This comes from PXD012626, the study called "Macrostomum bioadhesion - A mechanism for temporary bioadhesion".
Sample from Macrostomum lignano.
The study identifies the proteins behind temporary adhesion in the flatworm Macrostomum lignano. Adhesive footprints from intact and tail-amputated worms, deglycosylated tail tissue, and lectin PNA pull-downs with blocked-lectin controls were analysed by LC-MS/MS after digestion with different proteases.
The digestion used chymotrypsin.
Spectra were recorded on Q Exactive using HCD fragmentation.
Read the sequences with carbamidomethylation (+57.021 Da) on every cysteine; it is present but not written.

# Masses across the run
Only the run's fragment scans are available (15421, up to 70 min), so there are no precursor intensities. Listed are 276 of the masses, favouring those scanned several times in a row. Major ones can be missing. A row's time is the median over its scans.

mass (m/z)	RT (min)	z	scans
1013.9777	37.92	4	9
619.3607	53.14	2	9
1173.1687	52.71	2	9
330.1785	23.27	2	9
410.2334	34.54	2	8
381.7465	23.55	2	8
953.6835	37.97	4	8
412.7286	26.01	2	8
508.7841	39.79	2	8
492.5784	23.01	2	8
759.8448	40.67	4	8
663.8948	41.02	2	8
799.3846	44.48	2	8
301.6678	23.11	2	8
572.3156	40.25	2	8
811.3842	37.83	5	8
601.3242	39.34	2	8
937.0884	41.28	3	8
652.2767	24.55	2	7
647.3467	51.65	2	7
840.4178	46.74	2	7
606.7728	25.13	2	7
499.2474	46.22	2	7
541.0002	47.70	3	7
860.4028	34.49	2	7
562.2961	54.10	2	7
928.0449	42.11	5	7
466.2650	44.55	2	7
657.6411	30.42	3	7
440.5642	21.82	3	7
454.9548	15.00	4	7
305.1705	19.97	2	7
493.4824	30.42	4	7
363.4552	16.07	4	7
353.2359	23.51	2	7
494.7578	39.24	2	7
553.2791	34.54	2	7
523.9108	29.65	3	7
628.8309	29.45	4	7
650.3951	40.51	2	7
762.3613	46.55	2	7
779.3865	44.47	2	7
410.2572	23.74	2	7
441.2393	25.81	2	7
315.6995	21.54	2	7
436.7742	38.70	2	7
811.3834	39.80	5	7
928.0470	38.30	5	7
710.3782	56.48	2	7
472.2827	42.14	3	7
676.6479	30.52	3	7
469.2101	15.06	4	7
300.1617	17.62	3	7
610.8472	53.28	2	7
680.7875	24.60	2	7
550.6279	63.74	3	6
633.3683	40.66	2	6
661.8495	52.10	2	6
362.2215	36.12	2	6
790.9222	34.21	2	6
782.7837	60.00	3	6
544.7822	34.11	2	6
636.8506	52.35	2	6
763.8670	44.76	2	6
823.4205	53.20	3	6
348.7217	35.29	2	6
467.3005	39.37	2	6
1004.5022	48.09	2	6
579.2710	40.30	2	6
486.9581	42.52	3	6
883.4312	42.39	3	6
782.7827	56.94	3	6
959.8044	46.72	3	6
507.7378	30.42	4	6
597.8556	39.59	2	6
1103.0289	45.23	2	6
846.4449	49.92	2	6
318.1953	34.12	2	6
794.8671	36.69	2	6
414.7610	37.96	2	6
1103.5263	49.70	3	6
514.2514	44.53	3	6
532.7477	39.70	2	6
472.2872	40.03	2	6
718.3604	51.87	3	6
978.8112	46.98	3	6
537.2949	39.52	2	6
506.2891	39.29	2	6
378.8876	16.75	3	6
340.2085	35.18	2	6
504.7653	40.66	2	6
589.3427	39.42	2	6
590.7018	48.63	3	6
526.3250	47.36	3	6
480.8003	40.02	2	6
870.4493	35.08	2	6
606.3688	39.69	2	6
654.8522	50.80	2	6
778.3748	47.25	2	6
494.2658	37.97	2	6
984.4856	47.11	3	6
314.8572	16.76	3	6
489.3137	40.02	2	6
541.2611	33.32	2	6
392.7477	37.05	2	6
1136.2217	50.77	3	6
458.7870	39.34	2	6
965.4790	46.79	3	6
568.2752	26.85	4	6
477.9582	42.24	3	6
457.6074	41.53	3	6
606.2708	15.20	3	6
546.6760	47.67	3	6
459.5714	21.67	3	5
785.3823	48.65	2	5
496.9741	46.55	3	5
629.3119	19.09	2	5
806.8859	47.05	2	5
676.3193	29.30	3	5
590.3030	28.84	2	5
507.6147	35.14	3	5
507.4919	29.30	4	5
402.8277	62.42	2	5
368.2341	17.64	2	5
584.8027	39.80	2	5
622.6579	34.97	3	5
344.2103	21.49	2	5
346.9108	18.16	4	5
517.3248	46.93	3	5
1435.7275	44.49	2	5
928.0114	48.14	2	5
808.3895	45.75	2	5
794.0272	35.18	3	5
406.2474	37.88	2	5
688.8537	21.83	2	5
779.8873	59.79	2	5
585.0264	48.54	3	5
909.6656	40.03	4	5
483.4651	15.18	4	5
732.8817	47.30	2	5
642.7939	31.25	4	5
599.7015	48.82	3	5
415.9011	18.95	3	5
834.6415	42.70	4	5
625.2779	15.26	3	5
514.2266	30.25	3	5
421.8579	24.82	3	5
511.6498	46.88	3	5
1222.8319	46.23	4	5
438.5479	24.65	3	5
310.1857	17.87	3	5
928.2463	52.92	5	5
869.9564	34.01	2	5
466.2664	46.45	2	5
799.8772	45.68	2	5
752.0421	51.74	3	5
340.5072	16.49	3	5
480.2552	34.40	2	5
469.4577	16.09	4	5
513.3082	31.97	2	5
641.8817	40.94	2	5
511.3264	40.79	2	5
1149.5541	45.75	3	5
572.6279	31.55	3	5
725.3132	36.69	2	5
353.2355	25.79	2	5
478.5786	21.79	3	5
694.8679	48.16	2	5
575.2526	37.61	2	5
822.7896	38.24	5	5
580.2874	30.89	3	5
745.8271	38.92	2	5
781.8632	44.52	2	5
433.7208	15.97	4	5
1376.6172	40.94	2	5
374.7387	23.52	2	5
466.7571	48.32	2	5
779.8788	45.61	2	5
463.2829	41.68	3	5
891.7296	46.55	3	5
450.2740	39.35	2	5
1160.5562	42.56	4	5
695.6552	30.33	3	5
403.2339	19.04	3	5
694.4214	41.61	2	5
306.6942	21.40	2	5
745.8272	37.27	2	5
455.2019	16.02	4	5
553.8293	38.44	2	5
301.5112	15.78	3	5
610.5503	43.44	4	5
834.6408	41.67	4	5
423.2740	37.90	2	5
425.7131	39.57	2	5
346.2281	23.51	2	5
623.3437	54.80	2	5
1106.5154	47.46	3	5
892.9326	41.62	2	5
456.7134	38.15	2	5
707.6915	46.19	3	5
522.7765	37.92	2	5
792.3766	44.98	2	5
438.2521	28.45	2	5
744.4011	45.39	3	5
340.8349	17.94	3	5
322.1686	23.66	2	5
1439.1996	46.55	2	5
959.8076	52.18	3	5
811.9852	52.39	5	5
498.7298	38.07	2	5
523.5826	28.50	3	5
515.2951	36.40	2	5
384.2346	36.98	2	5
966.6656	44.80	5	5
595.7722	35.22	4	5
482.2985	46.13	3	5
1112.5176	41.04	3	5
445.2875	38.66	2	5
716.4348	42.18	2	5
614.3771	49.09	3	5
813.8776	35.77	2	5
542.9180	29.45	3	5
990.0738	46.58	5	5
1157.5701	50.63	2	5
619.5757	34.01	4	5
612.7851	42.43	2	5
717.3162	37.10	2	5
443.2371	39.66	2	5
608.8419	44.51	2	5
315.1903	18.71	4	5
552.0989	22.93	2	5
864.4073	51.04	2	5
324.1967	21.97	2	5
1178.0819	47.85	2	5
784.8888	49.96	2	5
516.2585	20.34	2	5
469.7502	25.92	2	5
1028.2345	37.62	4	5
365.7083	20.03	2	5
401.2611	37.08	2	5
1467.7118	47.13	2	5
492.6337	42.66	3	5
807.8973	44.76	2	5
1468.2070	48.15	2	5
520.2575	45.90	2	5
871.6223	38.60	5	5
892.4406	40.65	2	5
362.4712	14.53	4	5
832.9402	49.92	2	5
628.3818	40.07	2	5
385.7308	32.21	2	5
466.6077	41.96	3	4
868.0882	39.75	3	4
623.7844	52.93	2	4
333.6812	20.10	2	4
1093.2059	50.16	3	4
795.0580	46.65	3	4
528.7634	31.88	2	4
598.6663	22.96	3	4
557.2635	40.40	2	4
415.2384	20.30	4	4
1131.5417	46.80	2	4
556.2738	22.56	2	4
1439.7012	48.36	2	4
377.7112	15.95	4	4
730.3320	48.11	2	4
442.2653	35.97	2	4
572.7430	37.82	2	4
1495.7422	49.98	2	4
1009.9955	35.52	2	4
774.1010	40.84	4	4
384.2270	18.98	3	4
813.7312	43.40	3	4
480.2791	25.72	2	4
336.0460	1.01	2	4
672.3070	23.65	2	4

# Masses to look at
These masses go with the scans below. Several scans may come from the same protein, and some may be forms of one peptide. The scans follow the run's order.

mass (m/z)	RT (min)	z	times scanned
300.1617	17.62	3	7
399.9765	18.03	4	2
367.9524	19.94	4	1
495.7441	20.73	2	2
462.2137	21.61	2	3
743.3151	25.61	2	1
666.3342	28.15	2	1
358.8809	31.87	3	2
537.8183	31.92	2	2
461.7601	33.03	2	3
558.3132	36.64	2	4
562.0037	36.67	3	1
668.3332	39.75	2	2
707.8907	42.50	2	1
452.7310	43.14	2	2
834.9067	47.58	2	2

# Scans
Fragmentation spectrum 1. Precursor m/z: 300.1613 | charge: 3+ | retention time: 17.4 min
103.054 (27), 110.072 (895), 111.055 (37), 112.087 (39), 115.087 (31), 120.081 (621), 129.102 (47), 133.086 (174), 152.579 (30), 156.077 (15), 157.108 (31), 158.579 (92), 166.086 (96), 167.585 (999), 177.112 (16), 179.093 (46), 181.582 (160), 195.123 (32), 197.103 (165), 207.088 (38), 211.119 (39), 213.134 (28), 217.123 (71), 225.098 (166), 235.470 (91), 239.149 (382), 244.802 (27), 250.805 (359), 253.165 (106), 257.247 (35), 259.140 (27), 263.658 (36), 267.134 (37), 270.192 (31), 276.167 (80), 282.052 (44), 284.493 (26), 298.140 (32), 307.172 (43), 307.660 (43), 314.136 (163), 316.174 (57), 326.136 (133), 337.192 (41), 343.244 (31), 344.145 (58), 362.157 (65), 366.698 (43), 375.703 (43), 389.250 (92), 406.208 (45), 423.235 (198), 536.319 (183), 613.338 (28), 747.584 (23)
Assigned peaks:
166.086 y1 +F
267.134 y2 +T
423.235 y3 +R
536.319 y4 +I
337.192 y5²⁺ +H
225.098 b2 +HS
362.157 b3 +H
181.582 b3²⁺
316.174 b5²⁺ +IR
366.698 b6²⁺ +T
406.208 y3-NH3
207.088 b2-H2O
344.145 b3-H2O
307.172 b5-H2O²⁺
307.660 b5-NH3²⁺
197.103 a2
270.192 int IR
110.072 immonium H
112.087 immonium R-NH3
120.081 immonium F
Call: HSHIRTF with an M+1 precursor [confident]
Protein: Vitellogenin domain-containing protein (A0A1I8JCU4)

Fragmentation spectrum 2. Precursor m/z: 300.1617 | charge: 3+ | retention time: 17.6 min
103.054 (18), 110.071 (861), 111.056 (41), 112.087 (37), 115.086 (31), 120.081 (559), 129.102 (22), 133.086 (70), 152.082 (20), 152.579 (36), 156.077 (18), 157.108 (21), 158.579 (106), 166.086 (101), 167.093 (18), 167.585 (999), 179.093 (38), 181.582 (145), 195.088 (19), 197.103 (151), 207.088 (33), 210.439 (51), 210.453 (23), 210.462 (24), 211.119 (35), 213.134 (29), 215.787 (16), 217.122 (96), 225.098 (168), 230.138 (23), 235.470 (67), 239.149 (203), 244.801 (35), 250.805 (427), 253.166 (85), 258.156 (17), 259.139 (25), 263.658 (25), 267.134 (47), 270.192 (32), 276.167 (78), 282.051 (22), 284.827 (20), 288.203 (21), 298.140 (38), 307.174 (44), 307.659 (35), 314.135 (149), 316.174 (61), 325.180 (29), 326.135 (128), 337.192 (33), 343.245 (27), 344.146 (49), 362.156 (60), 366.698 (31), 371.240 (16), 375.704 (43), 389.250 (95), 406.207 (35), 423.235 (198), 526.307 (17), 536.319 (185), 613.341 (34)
Assigned peaks:
166.086 y1 +F
267.134 y2 +T
423.235 y3 +R
536.319 y4 +I
337.192 y5²⁺ +H
225.098 b2 +HS
362.156 b3 +H
181.582 b3²⁺
316.174 b5²⁺ +IR
366.698 b6²⁺ +T
406.207 y3-NH3
207.088 b2-H2O
344.146 b3-H2O
307.659 b5-NH3²⁺
197.103 a2
258.156 int RT
270.192 int IR
371.240 int IRT
110.071 immonium H
112.087 immonium R-NH3
120.081 immonium F
Call: HSHIRTF with an M+1 precursor [confident]
Protein: Vitellogenin domain-containing protein (A0A1I8JCU4)

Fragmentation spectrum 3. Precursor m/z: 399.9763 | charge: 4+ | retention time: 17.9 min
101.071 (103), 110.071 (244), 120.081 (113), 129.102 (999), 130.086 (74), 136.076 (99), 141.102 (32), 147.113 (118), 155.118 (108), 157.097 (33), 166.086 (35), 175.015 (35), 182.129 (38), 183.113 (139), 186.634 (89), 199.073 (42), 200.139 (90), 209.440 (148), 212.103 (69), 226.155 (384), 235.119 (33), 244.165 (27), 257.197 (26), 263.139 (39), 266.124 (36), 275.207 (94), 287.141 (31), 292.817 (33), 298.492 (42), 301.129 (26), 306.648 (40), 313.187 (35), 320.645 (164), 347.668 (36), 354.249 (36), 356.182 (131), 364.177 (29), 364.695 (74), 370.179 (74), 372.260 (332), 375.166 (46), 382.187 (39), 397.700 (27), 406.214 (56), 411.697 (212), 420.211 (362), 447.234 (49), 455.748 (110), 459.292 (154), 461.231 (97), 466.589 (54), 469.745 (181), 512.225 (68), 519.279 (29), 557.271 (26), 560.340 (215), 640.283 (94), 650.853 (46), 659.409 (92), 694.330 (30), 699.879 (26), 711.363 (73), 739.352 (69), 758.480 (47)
Assigned peaks:
147.113 y1 +K
275.207 y2 +K
372.260 y3 +P
186.634 y3²⁺
459.292 y4 +S
560.340 y5 +T
659.409 y6 +V
758.480 y7 +V
650.853 y11²⁺
466.589 y12³⁺ +P
200.139 b2 +KA
711.363 b6
356.182 b6²⁺
420.211 b7²⁺ +Q
469.745 b8²⁺ +V
519.279 b9²⁺ +V
129.102 y1-H2O
130.086 y1-NH3
257.197 y2-H2O
354.249 y3-H2O
182.129 b2-H2O
183.113 b2-NH3
557.271 b5-NH3
694.330 b6-NH3
347.668 b6-NH3²⁺
411.697 b7-NH3²⁺
461.231 b8-NH3²⁺
212.103 int PN
226.155 int PK
266.124 int HQ
301.129 int YH
313.187 int SPK
375.166 int PNY
512.225 int PNYH
640.283 int PNYHQ
739.352 int PNYHQV
101.071 immonium Q
110.071 immonium H
136.076 immonium Y
Call: KAPNYHQVVTSPKK [confident]
Protein: Vitellogenin domain-containing protein (A0A1I8JCU4)

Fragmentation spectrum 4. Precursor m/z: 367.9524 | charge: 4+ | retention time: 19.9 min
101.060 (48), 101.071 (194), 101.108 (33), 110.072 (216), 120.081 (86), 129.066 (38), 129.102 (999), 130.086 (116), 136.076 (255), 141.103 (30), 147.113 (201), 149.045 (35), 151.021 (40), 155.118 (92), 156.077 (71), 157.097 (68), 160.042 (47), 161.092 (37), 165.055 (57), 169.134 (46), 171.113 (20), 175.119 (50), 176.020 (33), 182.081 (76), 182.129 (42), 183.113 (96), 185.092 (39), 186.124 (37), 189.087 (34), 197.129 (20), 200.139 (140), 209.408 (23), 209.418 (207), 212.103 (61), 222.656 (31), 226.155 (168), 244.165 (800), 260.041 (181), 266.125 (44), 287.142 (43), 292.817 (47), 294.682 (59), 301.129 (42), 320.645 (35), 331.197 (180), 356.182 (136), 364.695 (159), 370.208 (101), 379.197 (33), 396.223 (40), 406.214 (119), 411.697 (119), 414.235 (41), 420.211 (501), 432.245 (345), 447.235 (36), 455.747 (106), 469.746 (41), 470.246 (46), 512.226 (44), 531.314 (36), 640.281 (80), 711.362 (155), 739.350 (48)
Relative to scan 3, the neutral mass is about 128.10 Da lighter. Shared peaks include that scan's b2, b6, b6²⁺, b7²⁺, b8²⁺ and y1. Shifted by that mass: scan 3's y3 to 244.165 (y2 here), y4 to 331.197 (y3 here), y5 to 432.245 (y4 here), y6 to 531.314 (y5 here).
Assigned peaks:
147.113 y1 +K
244.165 y2 +P
331.197 y3 +S
432.245 y4 +T
531.314 y5 +V
200.139 b2 +KA
711.362 b6
356.182 b6²⁺
420.211 b7²⁺ +Q
469.746 b8²⁺ +V
129.102 y1-H2O
130.086 y1-NH3
226.155 y2-H2O
157.097 y3-H2O²⁺
414.235 y4-H2O
182.129 b2-H2O
183.113 b2-NH3
411.697 b7-NH3²⁺
101.108 a1
161.092 int TS-CO
185.092 int SP
189.087 int TS
212.103 int PN
266.125 int HQ
301.129 int YH
512.226 int PNYH
640.281 int PNYHQ
739.350 int PNYHQV
101.071 immonium Q
110.072 immonium H
136.076 immonium Y
470.246 b8²⁺ iso1
Call: KAPNYHQVVTSPK [confident]
Protein: Vitellogenin domain-containing protein (A0A1I8JCU4)

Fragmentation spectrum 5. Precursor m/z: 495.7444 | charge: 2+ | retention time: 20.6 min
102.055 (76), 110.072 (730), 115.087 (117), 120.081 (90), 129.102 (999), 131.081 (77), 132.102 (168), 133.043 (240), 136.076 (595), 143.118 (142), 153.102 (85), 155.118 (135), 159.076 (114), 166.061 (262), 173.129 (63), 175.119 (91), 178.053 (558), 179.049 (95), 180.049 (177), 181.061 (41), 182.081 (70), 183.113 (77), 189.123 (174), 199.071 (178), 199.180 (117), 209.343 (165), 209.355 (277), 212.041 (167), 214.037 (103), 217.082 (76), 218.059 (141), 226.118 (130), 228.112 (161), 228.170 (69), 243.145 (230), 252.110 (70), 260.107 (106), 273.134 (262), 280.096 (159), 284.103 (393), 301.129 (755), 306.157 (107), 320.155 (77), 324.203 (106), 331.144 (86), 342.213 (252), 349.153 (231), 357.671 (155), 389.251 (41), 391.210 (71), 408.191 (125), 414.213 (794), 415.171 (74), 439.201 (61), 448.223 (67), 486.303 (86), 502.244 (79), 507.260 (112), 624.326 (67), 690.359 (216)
Assigned peaks:
132.102 y1 +L
189.123 y2 +G
349.153 y3 +C
448.223 y4 +V
690.359 y6 +NK
414.213 y7²⁺ +H
301.129 b2 +YH
415.171 b3 +N
331.144 y3-H2O
624.326 b5-H2O
273.134 a2
342.213 int NKV
502.244 int NKVC
110.072 immonium H
133.043 immonium C(cam)
136.076 immonium Y
Call: YHNKVCGL [confident]
Protein: Vitellogenin domain-containing protein (A0A1I8JCU4)

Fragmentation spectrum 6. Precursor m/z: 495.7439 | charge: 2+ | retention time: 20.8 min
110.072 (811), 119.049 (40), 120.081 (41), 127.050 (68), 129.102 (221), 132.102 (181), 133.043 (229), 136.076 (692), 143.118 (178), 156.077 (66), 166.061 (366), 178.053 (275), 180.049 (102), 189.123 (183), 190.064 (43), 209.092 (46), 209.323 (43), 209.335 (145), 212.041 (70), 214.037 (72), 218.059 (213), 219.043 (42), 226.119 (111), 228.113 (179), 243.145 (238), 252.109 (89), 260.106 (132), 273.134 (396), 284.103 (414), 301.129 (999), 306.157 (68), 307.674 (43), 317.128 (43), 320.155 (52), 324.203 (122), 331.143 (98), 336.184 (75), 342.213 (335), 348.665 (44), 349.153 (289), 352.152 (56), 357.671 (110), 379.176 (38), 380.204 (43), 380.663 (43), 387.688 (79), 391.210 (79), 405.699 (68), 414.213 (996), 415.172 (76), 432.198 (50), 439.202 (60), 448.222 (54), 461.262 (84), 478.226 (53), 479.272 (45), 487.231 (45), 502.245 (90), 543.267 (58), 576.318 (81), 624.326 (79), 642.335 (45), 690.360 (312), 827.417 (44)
The same precursor as scan 5 and at about the same time. Shared peaks include scan 5's b2, b3, y1, y2, y3, y4, y6 and y7²⁺.
Assigned peaks:
132.102 y1 +L
189.123 y2 +G
349.153 y3 +C
448.222 y4 +V
576.318 y5 +K
690.360 y6 +N
827.417 y7 +H
414.213 y7²⁺
301.129 b2 +YH
415.172 b3 +N
543.267 b4 +K
642.335 b5 +V
331.143 y3-H2O
405.699 y7-NH3²⁺
624.326 b5-H2O
273.134 a2
487.231 precursor-NH3²⁺
190.064 int CG-CO
218.059 int CG
243.145 int NK
252.109 int HN
260.106 int VC
317.128 int VCG
342.213 int NKV
380.204 int HNK
479.272 int HNKV
502.245 int NKVC
110.072 immonium H
133.043 immonium C(cam)
136.076 immonium Y
Call: YHNKVCGL [confident]
Protein: Vitellogenin domain-containing protein (A0A1I8JCU4)

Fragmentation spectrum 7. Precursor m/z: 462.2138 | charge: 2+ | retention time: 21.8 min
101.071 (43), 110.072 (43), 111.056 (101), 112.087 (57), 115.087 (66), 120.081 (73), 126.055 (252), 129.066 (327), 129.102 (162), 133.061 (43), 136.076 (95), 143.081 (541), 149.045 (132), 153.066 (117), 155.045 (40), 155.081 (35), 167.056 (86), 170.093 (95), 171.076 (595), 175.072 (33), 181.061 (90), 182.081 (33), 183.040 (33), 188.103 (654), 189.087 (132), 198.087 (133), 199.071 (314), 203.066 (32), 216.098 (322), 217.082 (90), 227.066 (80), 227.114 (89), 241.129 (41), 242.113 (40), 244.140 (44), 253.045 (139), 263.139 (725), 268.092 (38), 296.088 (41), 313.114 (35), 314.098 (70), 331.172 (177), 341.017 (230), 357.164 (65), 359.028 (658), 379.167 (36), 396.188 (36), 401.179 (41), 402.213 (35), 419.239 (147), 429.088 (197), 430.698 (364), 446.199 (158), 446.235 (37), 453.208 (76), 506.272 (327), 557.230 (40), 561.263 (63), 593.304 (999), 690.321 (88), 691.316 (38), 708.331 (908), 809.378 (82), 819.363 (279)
Assigned peaks:
263.139 y2 +PF
419.239 y3 +R
506.272 y4 +S
593.304 y5 +S
708.331 y6 +D
809.378 y7 +T
216.098 b2 +NT
402.213 y3-NH3
690.321 y6-H2O
396.188 y7-H2O²⁺
198.087 b2-H2O
199.071 b2-NH3
313.114 b3-H2O
314.098 b3-NH3
188.103 a2
453.208 precursor-H2O²⁺
175.072 int SS
189.087 int TD-CO
203.066 int DS
217.082 int TD
244.140 int SR
331.172 int SSR
446.199 int DSSR
112.087 immonium R-NH3
120.081 immonium F
Call: NTDSSRPF [confident]
Protein: Vitellogenin domain-containing protein (A0A1I8JCU4)

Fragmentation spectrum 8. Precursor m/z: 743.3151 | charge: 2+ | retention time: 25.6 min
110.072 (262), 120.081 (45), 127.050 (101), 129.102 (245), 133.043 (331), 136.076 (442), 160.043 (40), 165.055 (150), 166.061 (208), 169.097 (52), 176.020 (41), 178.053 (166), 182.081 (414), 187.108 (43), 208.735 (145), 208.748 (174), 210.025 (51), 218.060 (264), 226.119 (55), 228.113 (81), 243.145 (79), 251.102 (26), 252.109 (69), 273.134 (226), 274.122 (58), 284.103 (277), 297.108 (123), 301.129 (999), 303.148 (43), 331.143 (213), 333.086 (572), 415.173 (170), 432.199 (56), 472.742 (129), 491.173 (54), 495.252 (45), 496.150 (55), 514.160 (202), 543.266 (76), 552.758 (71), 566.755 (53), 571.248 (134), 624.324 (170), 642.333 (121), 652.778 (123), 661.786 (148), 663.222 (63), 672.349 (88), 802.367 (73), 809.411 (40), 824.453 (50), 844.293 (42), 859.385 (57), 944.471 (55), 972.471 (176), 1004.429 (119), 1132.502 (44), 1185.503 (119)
Relative to scan 5, this peptide measures about 495.14 Da heavier. Shared peaks include scan 5's b2 and b3. Moved by the same mass, divided by the ion's charge: scan 5's y3 to 844.293 (y7 here), y6 to 1185.503 (y10 here), y7²⁺ to 661.786 (y11²⁺ here).
Assigned peaks:
182.081 y1 +Y
297.108 y2 +D
514.160 y4 +CG
844.293 y7 +CGL
1185.503 y10 +NKV
661.786 y11²⁺ +H
301.129 b2 +YH
415.173 b3 +N
543.266 b4 +K
642.333 b5 +V
802.367 b6 +C
859.385 b7 +G
972.471 b8 +L
1132.502 b9 +C
566.755 b9²⁺
652.778 b11²⁺ +GD
496.150 y4-H2O
624.324 b5-H2O
273.134 a2
944.471 a8
218.060 int CG
243.145 int NK
252.109 int HN
274.122 int LC
331.143 int CGL
333.086 int CGD
491.173 int CGLC
110.072 immonium H
133.043 immonium C(cam)
136.076 immonium Y
Call: YHNKVCGLCGDY [confident]
Protein: Vitellogenin domain-containing protein (A0A1I8JCU4)

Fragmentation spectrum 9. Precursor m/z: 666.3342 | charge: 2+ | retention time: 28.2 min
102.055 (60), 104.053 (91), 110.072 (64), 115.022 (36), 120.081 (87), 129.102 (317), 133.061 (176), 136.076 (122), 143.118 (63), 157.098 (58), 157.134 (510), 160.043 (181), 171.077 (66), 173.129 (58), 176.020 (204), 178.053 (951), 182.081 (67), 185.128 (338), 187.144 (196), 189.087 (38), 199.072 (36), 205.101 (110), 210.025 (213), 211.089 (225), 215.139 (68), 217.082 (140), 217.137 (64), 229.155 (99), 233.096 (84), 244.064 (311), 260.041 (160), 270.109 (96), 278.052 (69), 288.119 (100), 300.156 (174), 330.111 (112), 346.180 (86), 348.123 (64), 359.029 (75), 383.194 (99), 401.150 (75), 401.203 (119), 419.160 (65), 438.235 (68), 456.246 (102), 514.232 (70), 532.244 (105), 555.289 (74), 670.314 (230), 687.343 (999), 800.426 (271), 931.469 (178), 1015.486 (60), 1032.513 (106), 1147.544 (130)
Assigned peaks:
133.061 y1 +N
687.343 y6
800.426 y7 +I
931.469 y8 +M
1032.513 y9 +T
1147.544 y10 +D
185.128 b2 +LA
300.156 b3 +D
401.203 b4 +T
532.244 b5 +M
670.314 y6-NH3
1015.486 y9-NH3
383.194 b4-H2O
514.232 b5-H2O
157.134 a2
189.087 int DT-CO
199.072 int DT-H2O
205.101 int TM-CO
217.082 int DT
233.096 int TM
270.109 int ADT-H2O
288.119 int ADT
330.111 int DTM-H2O
346.180 int TMI
348.123 int DTM
419.160 int ADTM
555.289 int PRTAE
102.055 immonium E
104.053 immonium M
Call: LADTMIPRTAEN [confident]
Protein: Vitellogenin domain-containing protein (A0A1I8JCU4)

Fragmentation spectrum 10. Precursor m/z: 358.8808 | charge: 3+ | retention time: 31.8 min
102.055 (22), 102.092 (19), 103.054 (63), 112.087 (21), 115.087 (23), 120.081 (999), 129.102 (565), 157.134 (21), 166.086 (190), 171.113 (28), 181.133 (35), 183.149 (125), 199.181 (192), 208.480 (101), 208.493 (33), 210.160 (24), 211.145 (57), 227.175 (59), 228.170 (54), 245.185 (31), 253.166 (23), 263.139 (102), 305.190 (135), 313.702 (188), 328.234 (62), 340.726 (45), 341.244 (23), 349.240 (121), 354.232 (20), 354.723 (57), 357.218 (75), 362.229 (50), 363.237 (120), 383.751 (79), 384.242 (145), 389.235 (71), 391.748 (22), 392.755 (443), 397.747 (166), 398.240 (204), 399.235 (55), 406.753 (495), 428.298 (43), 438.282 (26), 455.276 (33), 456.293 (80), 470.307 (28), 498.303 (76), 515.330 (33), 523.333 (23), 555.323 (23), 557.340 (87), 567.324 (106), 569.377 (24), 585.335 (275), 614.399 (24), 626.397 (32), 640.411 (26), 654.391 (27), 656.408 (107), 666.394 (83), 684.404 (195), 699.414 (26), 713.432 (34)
Assigned peaks:
166.086 y1 +F
263.139 y2 +P
228.170 b2 +KV
626.397 b5 +EIR
313.702 b5²⁺
363.237 b6²⁺ +V
406.753 b7²⁺ +S
455.276 b8²⁺ +P
210.160 b2-H2O
211.145 b2-NH3
305.190 b5-NH3²⁺
354.232 b6-H2O²⁺
354.723 b6-NH3²⁺
397.747 b7-H2O²⁺
398.240 b7-NH3²⁺
399.235 int EIR
456.293 int IRVS
498.303 int VEIR
102.055 immonium E
112.087 immonium R-NH3
120.081 immonium F
Call: KVEIRVSPF [confident]
Protein: Vitellogenin domain-containing protein (A0A1I8JCU4)

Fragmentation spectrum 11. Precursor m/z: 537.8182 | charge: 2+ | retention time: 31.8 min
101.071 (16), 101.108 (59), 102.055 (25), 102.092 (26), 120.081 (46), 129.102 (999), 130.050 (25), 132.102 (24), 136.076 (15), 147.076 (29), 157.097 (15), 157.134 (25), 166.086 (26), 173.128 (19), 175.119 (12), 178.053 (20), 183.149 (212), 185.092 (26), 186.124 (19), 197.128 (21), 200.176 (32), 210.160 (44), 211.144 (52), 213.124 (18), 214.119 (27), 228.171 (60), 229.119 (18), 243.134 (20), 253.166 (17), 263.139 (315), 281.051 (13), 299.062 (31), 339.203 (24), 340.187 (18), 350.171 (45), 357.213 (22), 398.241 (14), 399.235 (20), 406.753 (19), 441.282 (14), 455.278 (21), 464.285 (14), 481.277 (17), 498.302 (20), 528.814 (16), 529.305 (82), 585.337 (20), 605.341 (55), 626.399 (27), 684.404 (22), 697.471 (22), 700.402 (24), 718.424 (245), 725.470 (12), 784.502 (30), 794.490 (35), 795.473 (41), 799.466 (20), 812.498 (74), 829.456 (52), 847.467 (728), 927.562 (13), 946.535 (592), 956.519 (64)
The same neutral mass as scan 10, in a different charge state and at about the same time. Shared peaks include scan 10's b2, b5, b7²⁺, b8²⁺, y1 and y2.
Assigned peaks:
166.086 y1 +F
263.139 y2 +P
350.171 y3 +S
605.341 y5 +RV
718.424 y6 +I
847.467 y7 +E
946.535 y8 +V
228.171 b2 +KV
357.213 b3 +E
626.399 b5 +IR
725.470 b6 +V
812.498 b7 +S
406.753 b7²⁺
455.278 b8²⁺ +P
829.456 y7-H2O
210.160 b2-H2O
211.144 b2-NH3
339.203 b3-H2O
340.187 b3-NH3
794.490 b7-H2O
795.473 b7-NH3
398.241 b7-NH3²⁺
101.108 a1
200.176 a2
697.471 a6
784.502 a7
528.814 precursor-H2O²⁺
529.305 precursor-NH3²⁺
157.097 int SP-CO
185.092 int SP
229.119 int VE
243.134 int EI
399.235 int EIR
498.302 int VEIR
102.055 immonium E
120.081 immonium F
Call: KVEIRVSPF [confident]
Protein: Vitellogenin domain-containing protein (A0A1I8JCU4)

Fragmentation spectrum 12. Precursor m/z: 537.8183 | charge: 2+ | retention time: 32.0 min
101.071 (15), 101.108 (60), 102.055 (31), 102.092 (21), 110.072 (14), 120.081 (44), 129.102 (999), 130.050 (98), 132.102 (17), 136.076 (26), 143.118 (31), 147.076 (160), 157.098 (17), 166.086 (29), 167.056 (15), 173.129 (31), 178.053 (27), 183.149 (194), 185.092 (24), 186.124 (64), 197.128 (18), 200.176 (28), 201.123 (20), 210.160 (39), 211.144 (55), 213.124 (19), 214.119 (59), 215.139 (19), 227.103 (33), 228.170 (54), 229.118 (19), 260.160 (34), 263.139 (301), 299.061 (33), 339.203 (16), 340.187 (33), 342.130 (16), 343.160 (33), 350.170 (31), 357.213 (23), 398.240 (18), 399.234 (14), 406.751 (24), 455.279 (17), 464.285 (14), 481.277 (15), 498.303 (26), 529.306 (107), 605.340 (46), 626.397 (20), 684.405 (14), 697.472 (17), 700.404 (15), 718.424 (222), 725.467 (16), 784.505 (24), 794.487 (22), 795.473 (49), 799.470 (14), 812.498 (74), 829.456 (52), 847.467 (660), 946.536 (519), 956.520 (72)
Same precursor as scan 11 and at about the same time. Recurring here: scan 11's b8²⁺, y1, y2, y3, y5, y6, y7 and y8.
Assigned peaks:
166.086 y1 +F
263.139 y2 +P
350.170 y3 +S
605.340 y5 +RV
718.424 y6 +I
847.467 y7 +E
946.536 y8 +V
228.170 b2 +KV
357.213 b3 +E
626.397 b5 +IR
725.467 b6 +V
812.498 b7 +S
406.751 b7²⁺
455.279 b8²⁺ +P
829.456 y7-H2O
210.160 b2-H2O
211.144 b2-NH3
339.203 b3-H2O
340.187 b3-NH3
794.487 b7-H2O
795.473 b7-NH3
398.240 b7-NH3²⁺
101.108 a1
200.176 a2
697.472 a6
784.505 a7
529.306 precursor-NH3²⁺
157.098 int SP-CO
185.092 int SP
201.123 int VE-CO
229.118 int VE
399.234 int EIR
498.303 int VEIR
102.055 immonium E
120.081 immonium F
Call: KVEIRVSPF [confident]
Protein: Vitellogenin domain-containing protein (A0A1I8JCU4)

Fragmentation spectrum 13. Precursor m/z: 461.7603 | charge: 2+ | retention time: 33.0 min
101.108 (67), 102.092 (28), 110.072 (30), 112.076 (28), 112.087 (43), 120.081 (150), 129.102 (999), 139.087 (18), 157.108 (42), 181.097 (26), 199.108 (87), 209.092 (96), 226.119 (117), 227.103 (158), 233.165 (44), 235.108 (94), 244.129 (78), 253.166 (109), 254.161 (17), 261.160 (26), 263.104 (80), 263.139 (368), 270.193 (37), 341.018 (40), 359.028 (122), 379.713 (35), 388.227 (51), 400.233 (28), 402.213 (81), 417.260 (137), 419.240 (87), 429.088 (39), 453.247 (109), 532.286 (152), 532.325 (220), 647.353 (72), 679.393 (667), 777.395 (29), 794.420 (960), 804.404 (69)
Assigned peaks:
263.139 y2 +PF
419.240 y3 +R
532.325 y4 +L
679.393 y5 +F
794.420 y6 +D
244.129 b2 +KD
402.213 y3-NH3
777.395 y6-NH3
226.119 b2-H2O
227.103 b2-NH3
101.108 a1
453.247 precursor-NH3²⁺
233.165 int FL-CO
235.108 int DF-CO
254.161 int RP
261.160 int FL
263.104 int DF
270.193 int LR
417.260 int FLR
532.286 int DFLR
112.087 immonium R-NH3
120.081 immonium F
Call: KDFLRPF [confident]
Protein: Vitellogenin domain-containing protein (A0A1I8JCU4)

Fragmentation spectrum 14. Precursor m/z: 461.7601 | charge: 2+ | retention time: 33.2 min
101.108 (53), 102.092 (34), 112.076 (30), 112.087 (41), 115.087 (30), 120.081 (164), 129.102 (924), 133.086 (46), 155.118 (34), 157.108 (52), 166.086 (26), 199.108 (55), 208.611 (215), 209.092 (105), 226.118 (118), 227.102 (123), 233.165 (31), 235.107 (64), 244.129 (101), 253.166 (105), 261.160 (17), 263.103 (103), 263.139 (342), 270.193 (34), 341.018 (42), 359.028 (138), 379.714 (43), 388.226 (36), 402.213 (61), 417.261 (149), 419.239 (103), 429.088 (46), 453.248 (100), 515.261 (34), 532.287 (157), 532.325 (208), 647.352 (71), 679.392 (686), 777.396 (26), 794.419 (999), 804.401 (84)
Same precursor as scan 13 and at about the same time. Shared peaks include scan 13's b2, y2, y3, y4, y5 and y6.
Assigned peaks:
166.086 y1 +F
263.139 y2 +P
419.239 y3 +R
532.325 y4 +L
679.392 y5 +F
794.419 y6 +D
244.129 b2 +KD
402.213 y3-NH3
777.396 y6-NH3
226.118 b2-H2O
227.102 b2-NH3
101.108 a1
453.248 precursor-NH3²⁺
233.165 int FL-CO
235.107 int DF-CO
261.160 int FL
263.103 int DF
270.193 int LR
417.261 int FLR
532.287 int DFLR
112.087 immonium R-NH3
120.081 immonium F
Call: KDFLRPF [confident]
Protein: Vitellogenin domain-containing protein (A0A1I8JCU4)

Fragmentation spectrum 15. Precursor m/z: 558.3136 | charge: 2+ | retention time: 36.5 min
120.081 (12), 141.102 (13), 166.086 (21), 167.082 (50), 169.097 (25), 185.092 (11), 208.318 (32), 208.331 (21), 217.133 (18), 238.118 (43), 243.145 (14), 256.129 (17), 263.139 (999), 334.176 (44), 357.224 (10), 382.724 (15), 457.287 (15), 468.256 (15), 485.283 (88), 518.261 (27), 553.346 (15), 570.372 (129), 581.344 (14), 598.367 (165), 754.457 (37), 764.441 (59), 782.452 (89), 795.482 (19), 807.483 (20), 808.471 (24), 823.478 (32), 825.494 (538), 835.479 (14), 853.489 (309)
Assigned peaks:
166.086 y1 +F
263.139 y2 +P
334.176 y3 +A
518.261 y5 +PS
357.224 b3 +RSI
485.283 b4 +Q
598.367 b5 +L
782.452 b7 +PS
853.489 b8 +A
468.256 b4-NH3
581.344 b5-NH3
764.441 b7-H2O
382.724 b7-H2O²⁺
835.479 b8-H2O
457.287 a4
570.372 a5
754.457 a7
825.494 a8
141.102 int AP-CO
167.082 int PS-H2O
169.097 int AP
185.092 int PS
238.118 int PSA-H2O
256.129 int PSA
120.081 immonium F
Call: RSIQLPSAPF [confident]
Protein: Vitellogenin domain-containing protein (A0A1I8JCU4)

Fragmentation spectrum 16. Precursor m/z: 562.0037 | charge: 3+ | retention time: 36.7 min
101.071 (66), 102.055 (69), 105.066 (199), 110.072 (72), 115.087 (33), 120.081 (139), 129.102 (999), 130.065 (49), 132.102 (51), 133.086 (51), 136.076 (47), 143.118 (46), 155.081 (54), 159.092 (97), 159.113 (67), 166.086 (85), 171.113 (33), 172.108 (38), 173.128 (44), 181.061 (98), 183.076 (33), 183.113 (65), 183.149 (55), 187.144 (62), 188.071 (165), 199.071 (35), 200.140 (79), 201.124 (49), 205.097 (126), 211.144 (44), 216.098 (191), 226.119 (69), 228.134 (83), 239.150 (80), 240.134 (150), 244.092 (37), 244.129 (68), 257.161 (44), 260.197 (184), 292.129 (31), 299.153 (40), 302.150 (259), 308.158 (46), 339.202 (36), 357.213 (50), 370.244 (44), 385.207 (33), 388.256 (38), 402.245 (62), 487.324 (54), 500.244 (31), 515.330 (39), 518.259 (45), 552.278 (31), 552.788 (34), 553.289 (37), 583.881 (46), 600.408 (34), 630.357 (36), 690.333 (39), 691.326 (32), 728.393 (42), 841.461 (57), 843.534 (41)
Assigned peaks:
132.102 y1 +L
260.197 y2 +K
388.256 y3 +Q
487.324 y4 +V
600.408 y5 +I
843.534 y7 +DK
583.881 y10²⁺ +PLL
216.098 b2 +SQ
518.259 b5 +KSS
308.158 b6²⁺ +P
728.393 b7 +L
370.244 y3-H2O
199.071 b2-NH3
500.244 b5-H2O
299.153 b6-H2O²⁺
101.071 immonium Q
Call: SQKSSPLLDKIVQKL [confident]
Protein: Vitellogenin domain-containing protein (A0A1I8JCU4)

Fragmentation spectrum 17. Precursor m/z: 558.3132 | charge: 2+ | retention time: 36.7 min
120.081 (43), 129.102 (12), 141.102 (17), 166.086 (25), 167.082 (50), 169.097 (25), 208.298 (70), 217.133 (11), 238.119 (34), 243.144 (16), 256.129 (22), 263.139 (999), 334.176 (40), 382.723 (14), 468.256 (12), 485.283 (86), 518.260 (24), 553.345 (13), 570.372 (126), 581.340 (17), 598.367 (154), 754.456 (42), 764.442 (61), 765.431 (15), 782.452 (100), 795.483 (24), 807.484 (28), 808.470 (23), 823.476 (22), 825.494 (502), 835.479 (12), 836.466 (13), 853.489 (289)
The same precursor as scan 15 and at about the same time. The peaks in common include that scan's b4, b5, b7, b8, y1, y2, y3 and y5.
Assigned peaks:
166.086 y1 +F
263.139 y2 +P
334.176 y3 +A
518.260 y5 +PS
485.283 b4
598.367 b5 +L
782.452 b7 +PS
853.489 b8 +A
468.256 b4-NH3
581.340 b5-NH3
764.442 b7-H2O
765.431 b7-NH3
382.723 b7-H2O²⁺
835.479 b8-H2O
836.466 b8-NH3
570.372 a5
754.456 a7
825.494 a8
141.102 int AP-CO
169.097 int AP
238.119 int PSA-H2O
256.129 int PSA
120.081 immonium F
Call: RSIQLPSAPF [confident]
Protein: Vitellogenin domain-containing protein (A0A1I8JCU4)

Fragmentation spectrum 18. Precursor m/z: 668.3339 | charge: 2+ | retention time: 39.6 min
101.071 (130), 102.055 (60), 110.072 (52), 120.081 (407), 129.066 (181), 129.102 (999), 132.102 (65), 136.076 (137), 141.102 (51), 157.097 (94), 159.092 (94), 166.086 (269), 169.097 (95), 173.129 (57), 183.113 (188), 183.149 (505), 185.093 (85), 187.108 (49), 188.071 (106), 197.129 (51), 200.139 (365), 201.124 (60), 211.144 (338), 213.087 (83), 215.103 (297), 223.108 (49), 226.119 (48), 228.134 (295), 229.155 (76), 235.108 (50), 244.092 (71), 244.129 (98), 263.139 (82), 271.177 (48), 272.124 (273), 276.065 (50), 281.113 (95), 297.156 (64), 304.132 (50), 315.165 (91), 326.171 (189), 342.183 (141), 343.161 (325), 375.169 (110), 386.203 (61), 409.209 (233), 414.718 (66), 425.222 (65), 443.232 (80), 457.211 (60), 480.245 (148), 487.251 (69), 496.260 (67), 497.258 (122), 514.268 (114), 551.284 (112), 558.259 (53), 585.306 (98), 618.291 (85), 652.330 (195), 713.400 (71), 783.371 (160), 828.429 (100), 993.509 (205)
Assigned peaks:
166.086 y1 +F
281.113 y2 +D
409.209 y3 +K
480.245 y4 +A
551.284 y5 +A
652.330 y6 +T
783.371 y7 +M
993.509 y9 +PL
497.258 y9²⁺
129.066 b2 +AG
228.134 b3 +V
343.161 b4 +D
101.071 a2
200.139 a3
315.165 a4
226.119 int TAA-H2O
244.129 int TAA
271.177 int AAK
272.124 int GVD
304.132 int MTA
326.171 int DPL
342.183 int PLM
375.169 int MTAA
386.203 int AAKD
443.232 int PLMT
457.211 int DPLM
514.268 int PLMTA
585.306 int PLMTAA
120.081 immonium F
Call: AGVDPLMTAAKDF [confident]
Protein: Vitellogenin domain-containing protein (A0A1I8JCU4)

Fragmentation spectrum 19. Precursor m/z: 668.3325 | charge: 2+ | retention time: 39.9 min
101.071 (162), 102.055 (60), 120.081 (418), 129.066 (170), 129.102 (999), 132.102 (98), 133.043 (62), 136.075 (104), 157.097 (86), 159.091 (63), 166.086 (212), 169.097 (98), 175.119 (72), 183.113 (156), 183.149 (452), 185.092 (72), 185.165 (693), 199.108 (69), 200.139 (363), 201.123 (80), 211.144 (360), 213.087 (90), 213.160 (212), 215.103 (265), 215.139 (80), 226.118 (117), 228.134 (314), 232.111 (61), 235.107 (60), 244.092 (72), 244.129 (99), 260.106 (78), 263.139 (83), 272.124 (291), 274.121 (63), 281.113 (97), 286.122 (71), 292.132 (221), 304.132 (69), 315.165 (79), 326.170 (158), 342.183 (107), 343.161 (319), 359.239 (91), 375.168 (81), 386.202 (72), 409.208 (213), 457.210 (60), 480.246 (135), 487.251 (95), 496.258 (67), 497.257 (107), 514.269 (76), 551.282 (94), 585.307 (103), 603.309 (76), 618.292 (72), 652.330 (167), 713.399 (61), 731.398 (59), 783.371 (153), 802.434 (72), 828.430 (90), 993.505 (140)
The same precursor as scan 18 and at about the same time. Recurring here: scan 18's y2, y3, y4, y5, y6, y7, y9 and y9²⁺.
Assigned peaks:
166.086 y1 +F
281.113 y2 +D
409.208 y3 +K
480.246 y4 +A
551.282 y5 +A
652.330 y6 +T
783.371 y7 +M
993.505 y9 +PL
497.257 y9²⁺
129.066 b2 +AG
228.134 b3 +V
343.161 b4 +D
101.071 a2
200.139 a3
315.165 a4
226.118 int TAA-H2O
244.129 int TAA
272.124 int GVD
286.122 int MTA-H2O
304.132 int MTA
326.170 int DPL
342.183 int PLM
375.168 int MTAA
386.202 int AAKD
457.210 int DPLM
514.269 int PLMTA
585.307 int PLMTAA
120.081 immonium F
Call: AGVDPLMTAAKDF [confident]
Protein: Vitellogenin domain-containing protein (A0A1I8JCU4)

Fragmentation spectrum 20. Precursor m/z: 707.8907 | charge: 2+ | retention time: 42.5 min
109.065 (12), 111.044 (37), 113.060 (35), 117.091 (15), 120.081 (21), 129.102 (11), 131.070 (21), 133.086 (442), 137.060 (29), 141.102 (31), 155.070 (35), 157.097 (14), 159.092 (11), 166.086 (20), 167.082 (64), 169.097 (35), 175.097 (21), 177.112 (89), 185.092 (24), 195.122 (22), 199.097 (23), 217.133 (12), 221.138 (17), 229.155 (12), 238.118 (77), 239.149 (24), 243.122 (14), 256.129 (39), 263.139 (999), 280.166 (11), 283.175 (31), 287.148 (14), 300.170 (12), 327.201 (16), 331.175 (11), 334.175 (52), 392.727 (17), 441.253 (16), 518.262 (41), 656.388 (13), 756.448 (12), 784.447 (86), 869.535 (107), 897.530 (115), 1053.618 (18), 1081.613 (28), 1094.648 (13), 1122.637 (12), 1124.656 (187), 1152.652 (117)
Relative to scan 15, this peptide measures about 299.15 Da heavier. Recurring here: scan 15's y1, y2, y3 and y5. Shifted by that mass: that scan's b3 to 656.388 (b5 here), b4 to 784.447 (b6 here), b5 to 897.530 (b7 here), b7 to 1081.613 (b9 here), b8 to 1152.652 (b10 here).
Assigned peaks:
166.086 y1 +F
263.139 y2 +P
334.175 y3 +A
518.262 y5 +PS
300.170 b2 +IW
656.388 b5 +RSI
784.447 b6 +Q
392.727 b6²⁺
897.530 b7 +L
1081.613 b9 +PS
1152.652 b10 +A
756.448 a6
869.535 a7
1053.618 a9
1124.656 a10
141.102 int AP-CO
157.097 int PS-CO
167.082 int PS-H2O
169.097 int AP
185.092 int PS
238.118 int PSA-H2O
256.129 int PSA
120.081 immonium F
159.092 immonium W
Call: IWRSIQLPSAPF [fairly confident]
Protein: Vitellogenin domain-containing protein (A0A1I8JCU4)

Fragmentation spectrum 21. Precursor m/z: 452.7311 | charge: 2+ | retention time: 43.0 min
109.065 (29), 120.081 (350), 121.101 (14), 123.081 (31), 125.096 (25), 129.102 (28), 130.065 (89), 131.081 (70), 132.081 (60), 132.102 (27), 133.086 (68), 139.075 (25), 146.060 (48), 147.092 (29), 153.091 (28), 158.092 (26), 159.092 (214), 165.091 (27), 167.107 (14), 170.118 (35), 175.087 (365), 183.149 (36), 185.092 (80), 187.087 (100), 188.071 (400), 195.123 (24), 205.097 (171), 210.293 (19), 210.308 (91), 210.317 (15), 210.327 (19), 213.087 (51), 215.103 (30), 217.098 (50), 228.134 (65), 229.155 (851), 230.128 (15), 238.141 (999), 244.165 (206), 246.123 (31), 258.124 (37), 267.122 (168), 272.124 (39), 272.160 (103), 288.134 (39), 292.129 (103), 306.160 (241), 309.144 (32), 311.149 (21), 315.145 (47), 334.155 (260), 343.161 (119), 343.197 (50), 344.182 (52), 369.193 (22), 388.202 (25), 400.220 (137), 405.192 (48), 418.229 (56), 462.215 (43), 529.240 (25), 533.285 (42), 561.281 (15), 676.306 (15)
Assigned peaks:
132.102 y1 +L
229.155 y2 +P
344.182 y3 +D
334.155 b2 +FW
405.192 b3 +A
462.215 b4 +G
561.281 b5 +V
676.306 b6 +D
306.160 a2
533.285 a5
228.134 int AGV
272.124 int GVD
315.145 int WAG
343.161 int AGVD
120.081 immonium F
159.092 immonium W
Call: FWAGVDPL [confident]
Protein: Vitellogenin domain-containing protein (A0A1I8JCU4)

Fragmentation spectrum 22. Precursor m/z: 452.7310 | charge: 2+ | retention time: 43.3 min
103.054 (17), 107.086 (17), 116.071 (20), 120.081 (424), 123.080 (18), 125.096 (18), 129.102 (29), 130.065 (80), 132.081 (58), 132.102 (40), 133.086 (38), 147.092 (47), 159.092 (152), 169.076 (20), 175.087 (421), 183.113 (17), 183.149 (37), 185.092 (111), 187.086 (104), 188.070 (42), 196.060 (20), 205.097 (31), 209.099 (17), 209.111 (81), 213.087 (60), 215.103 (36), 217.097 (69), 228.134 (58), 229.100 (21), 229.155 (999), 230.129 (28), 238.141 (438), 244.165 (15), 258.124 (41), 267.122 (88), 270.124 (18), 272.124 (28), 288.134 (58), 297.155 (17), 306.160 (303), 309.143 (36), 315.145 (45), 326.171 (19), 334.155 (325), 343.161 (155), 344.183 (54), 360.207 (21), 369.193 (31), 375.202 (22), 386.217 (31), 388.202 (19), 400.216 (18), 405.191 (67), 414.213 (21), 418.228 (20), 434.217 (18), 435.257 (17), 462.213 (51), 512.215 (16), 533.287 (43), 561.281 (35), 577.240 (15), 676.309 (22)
Same precursor as scan 21 and at about the same time. The peaks in common include that scan's b2, b3, b4, b5, b6, y1, y2 and y3.
Assigned peaks:
132.102 y1 +L
229.155 y2 +P
344.183 y3 +D
334.155 b2 +FW
405.191 b3 +A
462.213 b4 +G
561.281 b5 +V
676.309 b6 +D
326.171 y3-H2O
306.160 a2
434.217 a4
533.287 a5
185.092 int DP-CO
213.087 int DP
215.103 int VD
228.134 int AGV
230.129 int WA-CO
258.124 int WA
272.124 int GVD
315.145 int WAG
343.161 int AGVD
414.213 int WAGV
120.081 immonium F
159.092 immonium W
Call: FWAGVDPL [confident]
Protein: Vitellogenin domain-containing protein (A0A1I8JCU4)

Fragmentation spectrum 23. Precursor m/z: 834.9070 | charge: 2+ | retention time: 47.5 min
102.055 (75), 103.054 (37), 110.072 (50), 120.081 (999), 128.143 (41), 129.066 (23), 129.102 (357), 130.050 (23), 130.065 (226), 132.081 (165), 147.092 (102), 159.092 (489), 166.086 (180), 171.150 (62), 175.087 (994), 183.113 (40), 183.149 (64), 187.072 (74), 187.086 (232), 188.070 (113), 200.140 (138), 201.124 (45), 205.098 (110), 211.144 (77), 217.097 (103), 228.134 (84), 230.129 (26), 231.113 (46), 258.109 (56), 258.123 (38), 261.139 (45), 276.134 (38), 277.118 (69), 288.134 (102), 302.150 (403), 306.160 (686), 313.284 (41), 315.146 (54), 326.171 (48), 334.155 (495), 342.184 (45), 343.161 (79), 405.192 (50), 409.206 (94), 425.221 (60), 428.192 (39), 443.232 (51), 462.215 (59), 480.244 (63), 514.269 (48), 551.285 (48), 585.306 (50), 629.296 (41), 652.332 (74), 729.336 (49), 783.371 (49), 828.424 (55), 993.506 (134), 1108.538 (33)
Relative to scan 18, the neutral mass is about 333.15 Da heavier. Recurring here: that scan's y1, y3, y4, y5, y6, y7 and y9. Moved by the same mass: that scan's b2 to 462.215 (b4 here).
Assigned peaks:
166.086 y1 +F
409.206 y3 +KD
480.244 y4 +A
551.285 y5 +A
652.332 y6 +T
783.371 y7 +M
993.506 y9 +PL
1108.538 y10 +D
334.155 b2 +FW
405.192 b3 +A
462.215 b4 +G
306.160 a2
129.066 int AG
183.149 int PL-CO
200.140 int AK
211.144 int PL
228.134 int AGV
230.129 int WA-CO
258.123 int WA
315.146 int WAG
326.171 int DPL
342.184 int PLM
343.161 int AGVD
443.232 int PLMT
514.269 int PLMTA
585.306 int PLMTAA
120.081 immonium F
159.092 immonium W
Call: FWAGVDPLMTAAKDF [confident]
Protein: Vitellogenin domain-containing protein (A0A1I8JCU4)

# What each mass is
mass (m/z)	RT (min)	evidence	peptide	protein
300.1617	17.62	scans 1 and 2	HSHIRTF with an M+1 precursor	Vitellogenin domain-containing protein (A0A1I8JCU4)
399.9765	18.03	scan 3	KAPNYHQVVTSPKK	Vitellogenin domain-containing protein (A0A1I8JCU4)
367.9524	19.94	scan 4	KAPNYHQVVTSPK	Vitellogenin domain-containing protein (A0A1I8JCU4)
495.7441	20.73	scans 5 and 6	YHNKVCGL	Vitellogenin domain-containing protein (A0A1I8JCU4)
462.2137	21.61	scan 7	NTDSSRPF	Vitellogenin domain-containing protein (A0A1I8JCU4)
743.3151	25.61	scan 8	YHNKVCGLCGDY	Vitellogenin domain-containing protein (A0A1I8JCU4)
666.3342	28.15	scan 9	LADTMIPRTAEN	Vitellogenin domain-containing protein (A0A1I8JCU4)
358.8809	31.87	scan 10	KVEIRVSPF	Vitellogenin domain-containing protein (A0A1I8JCU4)
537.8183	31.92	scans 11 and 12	KVEIRVSPF	Vitellogenin domain-containing protein (A0A1I8JCU4)
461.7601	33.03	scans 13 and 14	KDFLRPF	Vitellogenin domain-containing protein (A0A1I8JCU4)
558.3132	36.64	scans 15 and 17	RSIQLPSAPF	Vitellogenin domain-containing protein (A0A1I8JCU4)
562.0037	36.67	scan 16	SQKSSPLLDKIVQKL	Vitellogenin domain-containing protein (A0A1I8JCU4)
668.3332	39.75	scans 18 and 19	AGVDPLMTAAKDF	Vitellogenin domain-containing protein (A0A1I8JCU4)
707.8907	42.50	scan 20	IWRSIQLPSAPF	Vitellogenin domain-containing protein (A0A1I8JCU4)
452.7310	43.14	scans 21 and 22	FWAGVDPL	Vitellogenin domain-containing protein (A0A1I8JCU4)
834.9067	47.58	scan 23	FWAGVDPLMTAAKDF	Vitellogenin domain-containing protein (A0A1I8JCU4)

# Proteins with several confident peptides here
- Scans 1, 2, 3, 4, 5, 6, 7, 8, 9, 10, 11, 12, 13, 14, 15, 16, 17, 18, 19, 20, 21, 22 and 23: 15 peptides of Vitellogenin domain-containing protein (A0A1I8JCU4). These scans cover residues 1338-1371, 1399-1425, 1437-1443, 1495-1502, 1585-1605 and 1614-1627 of its 2081 residues.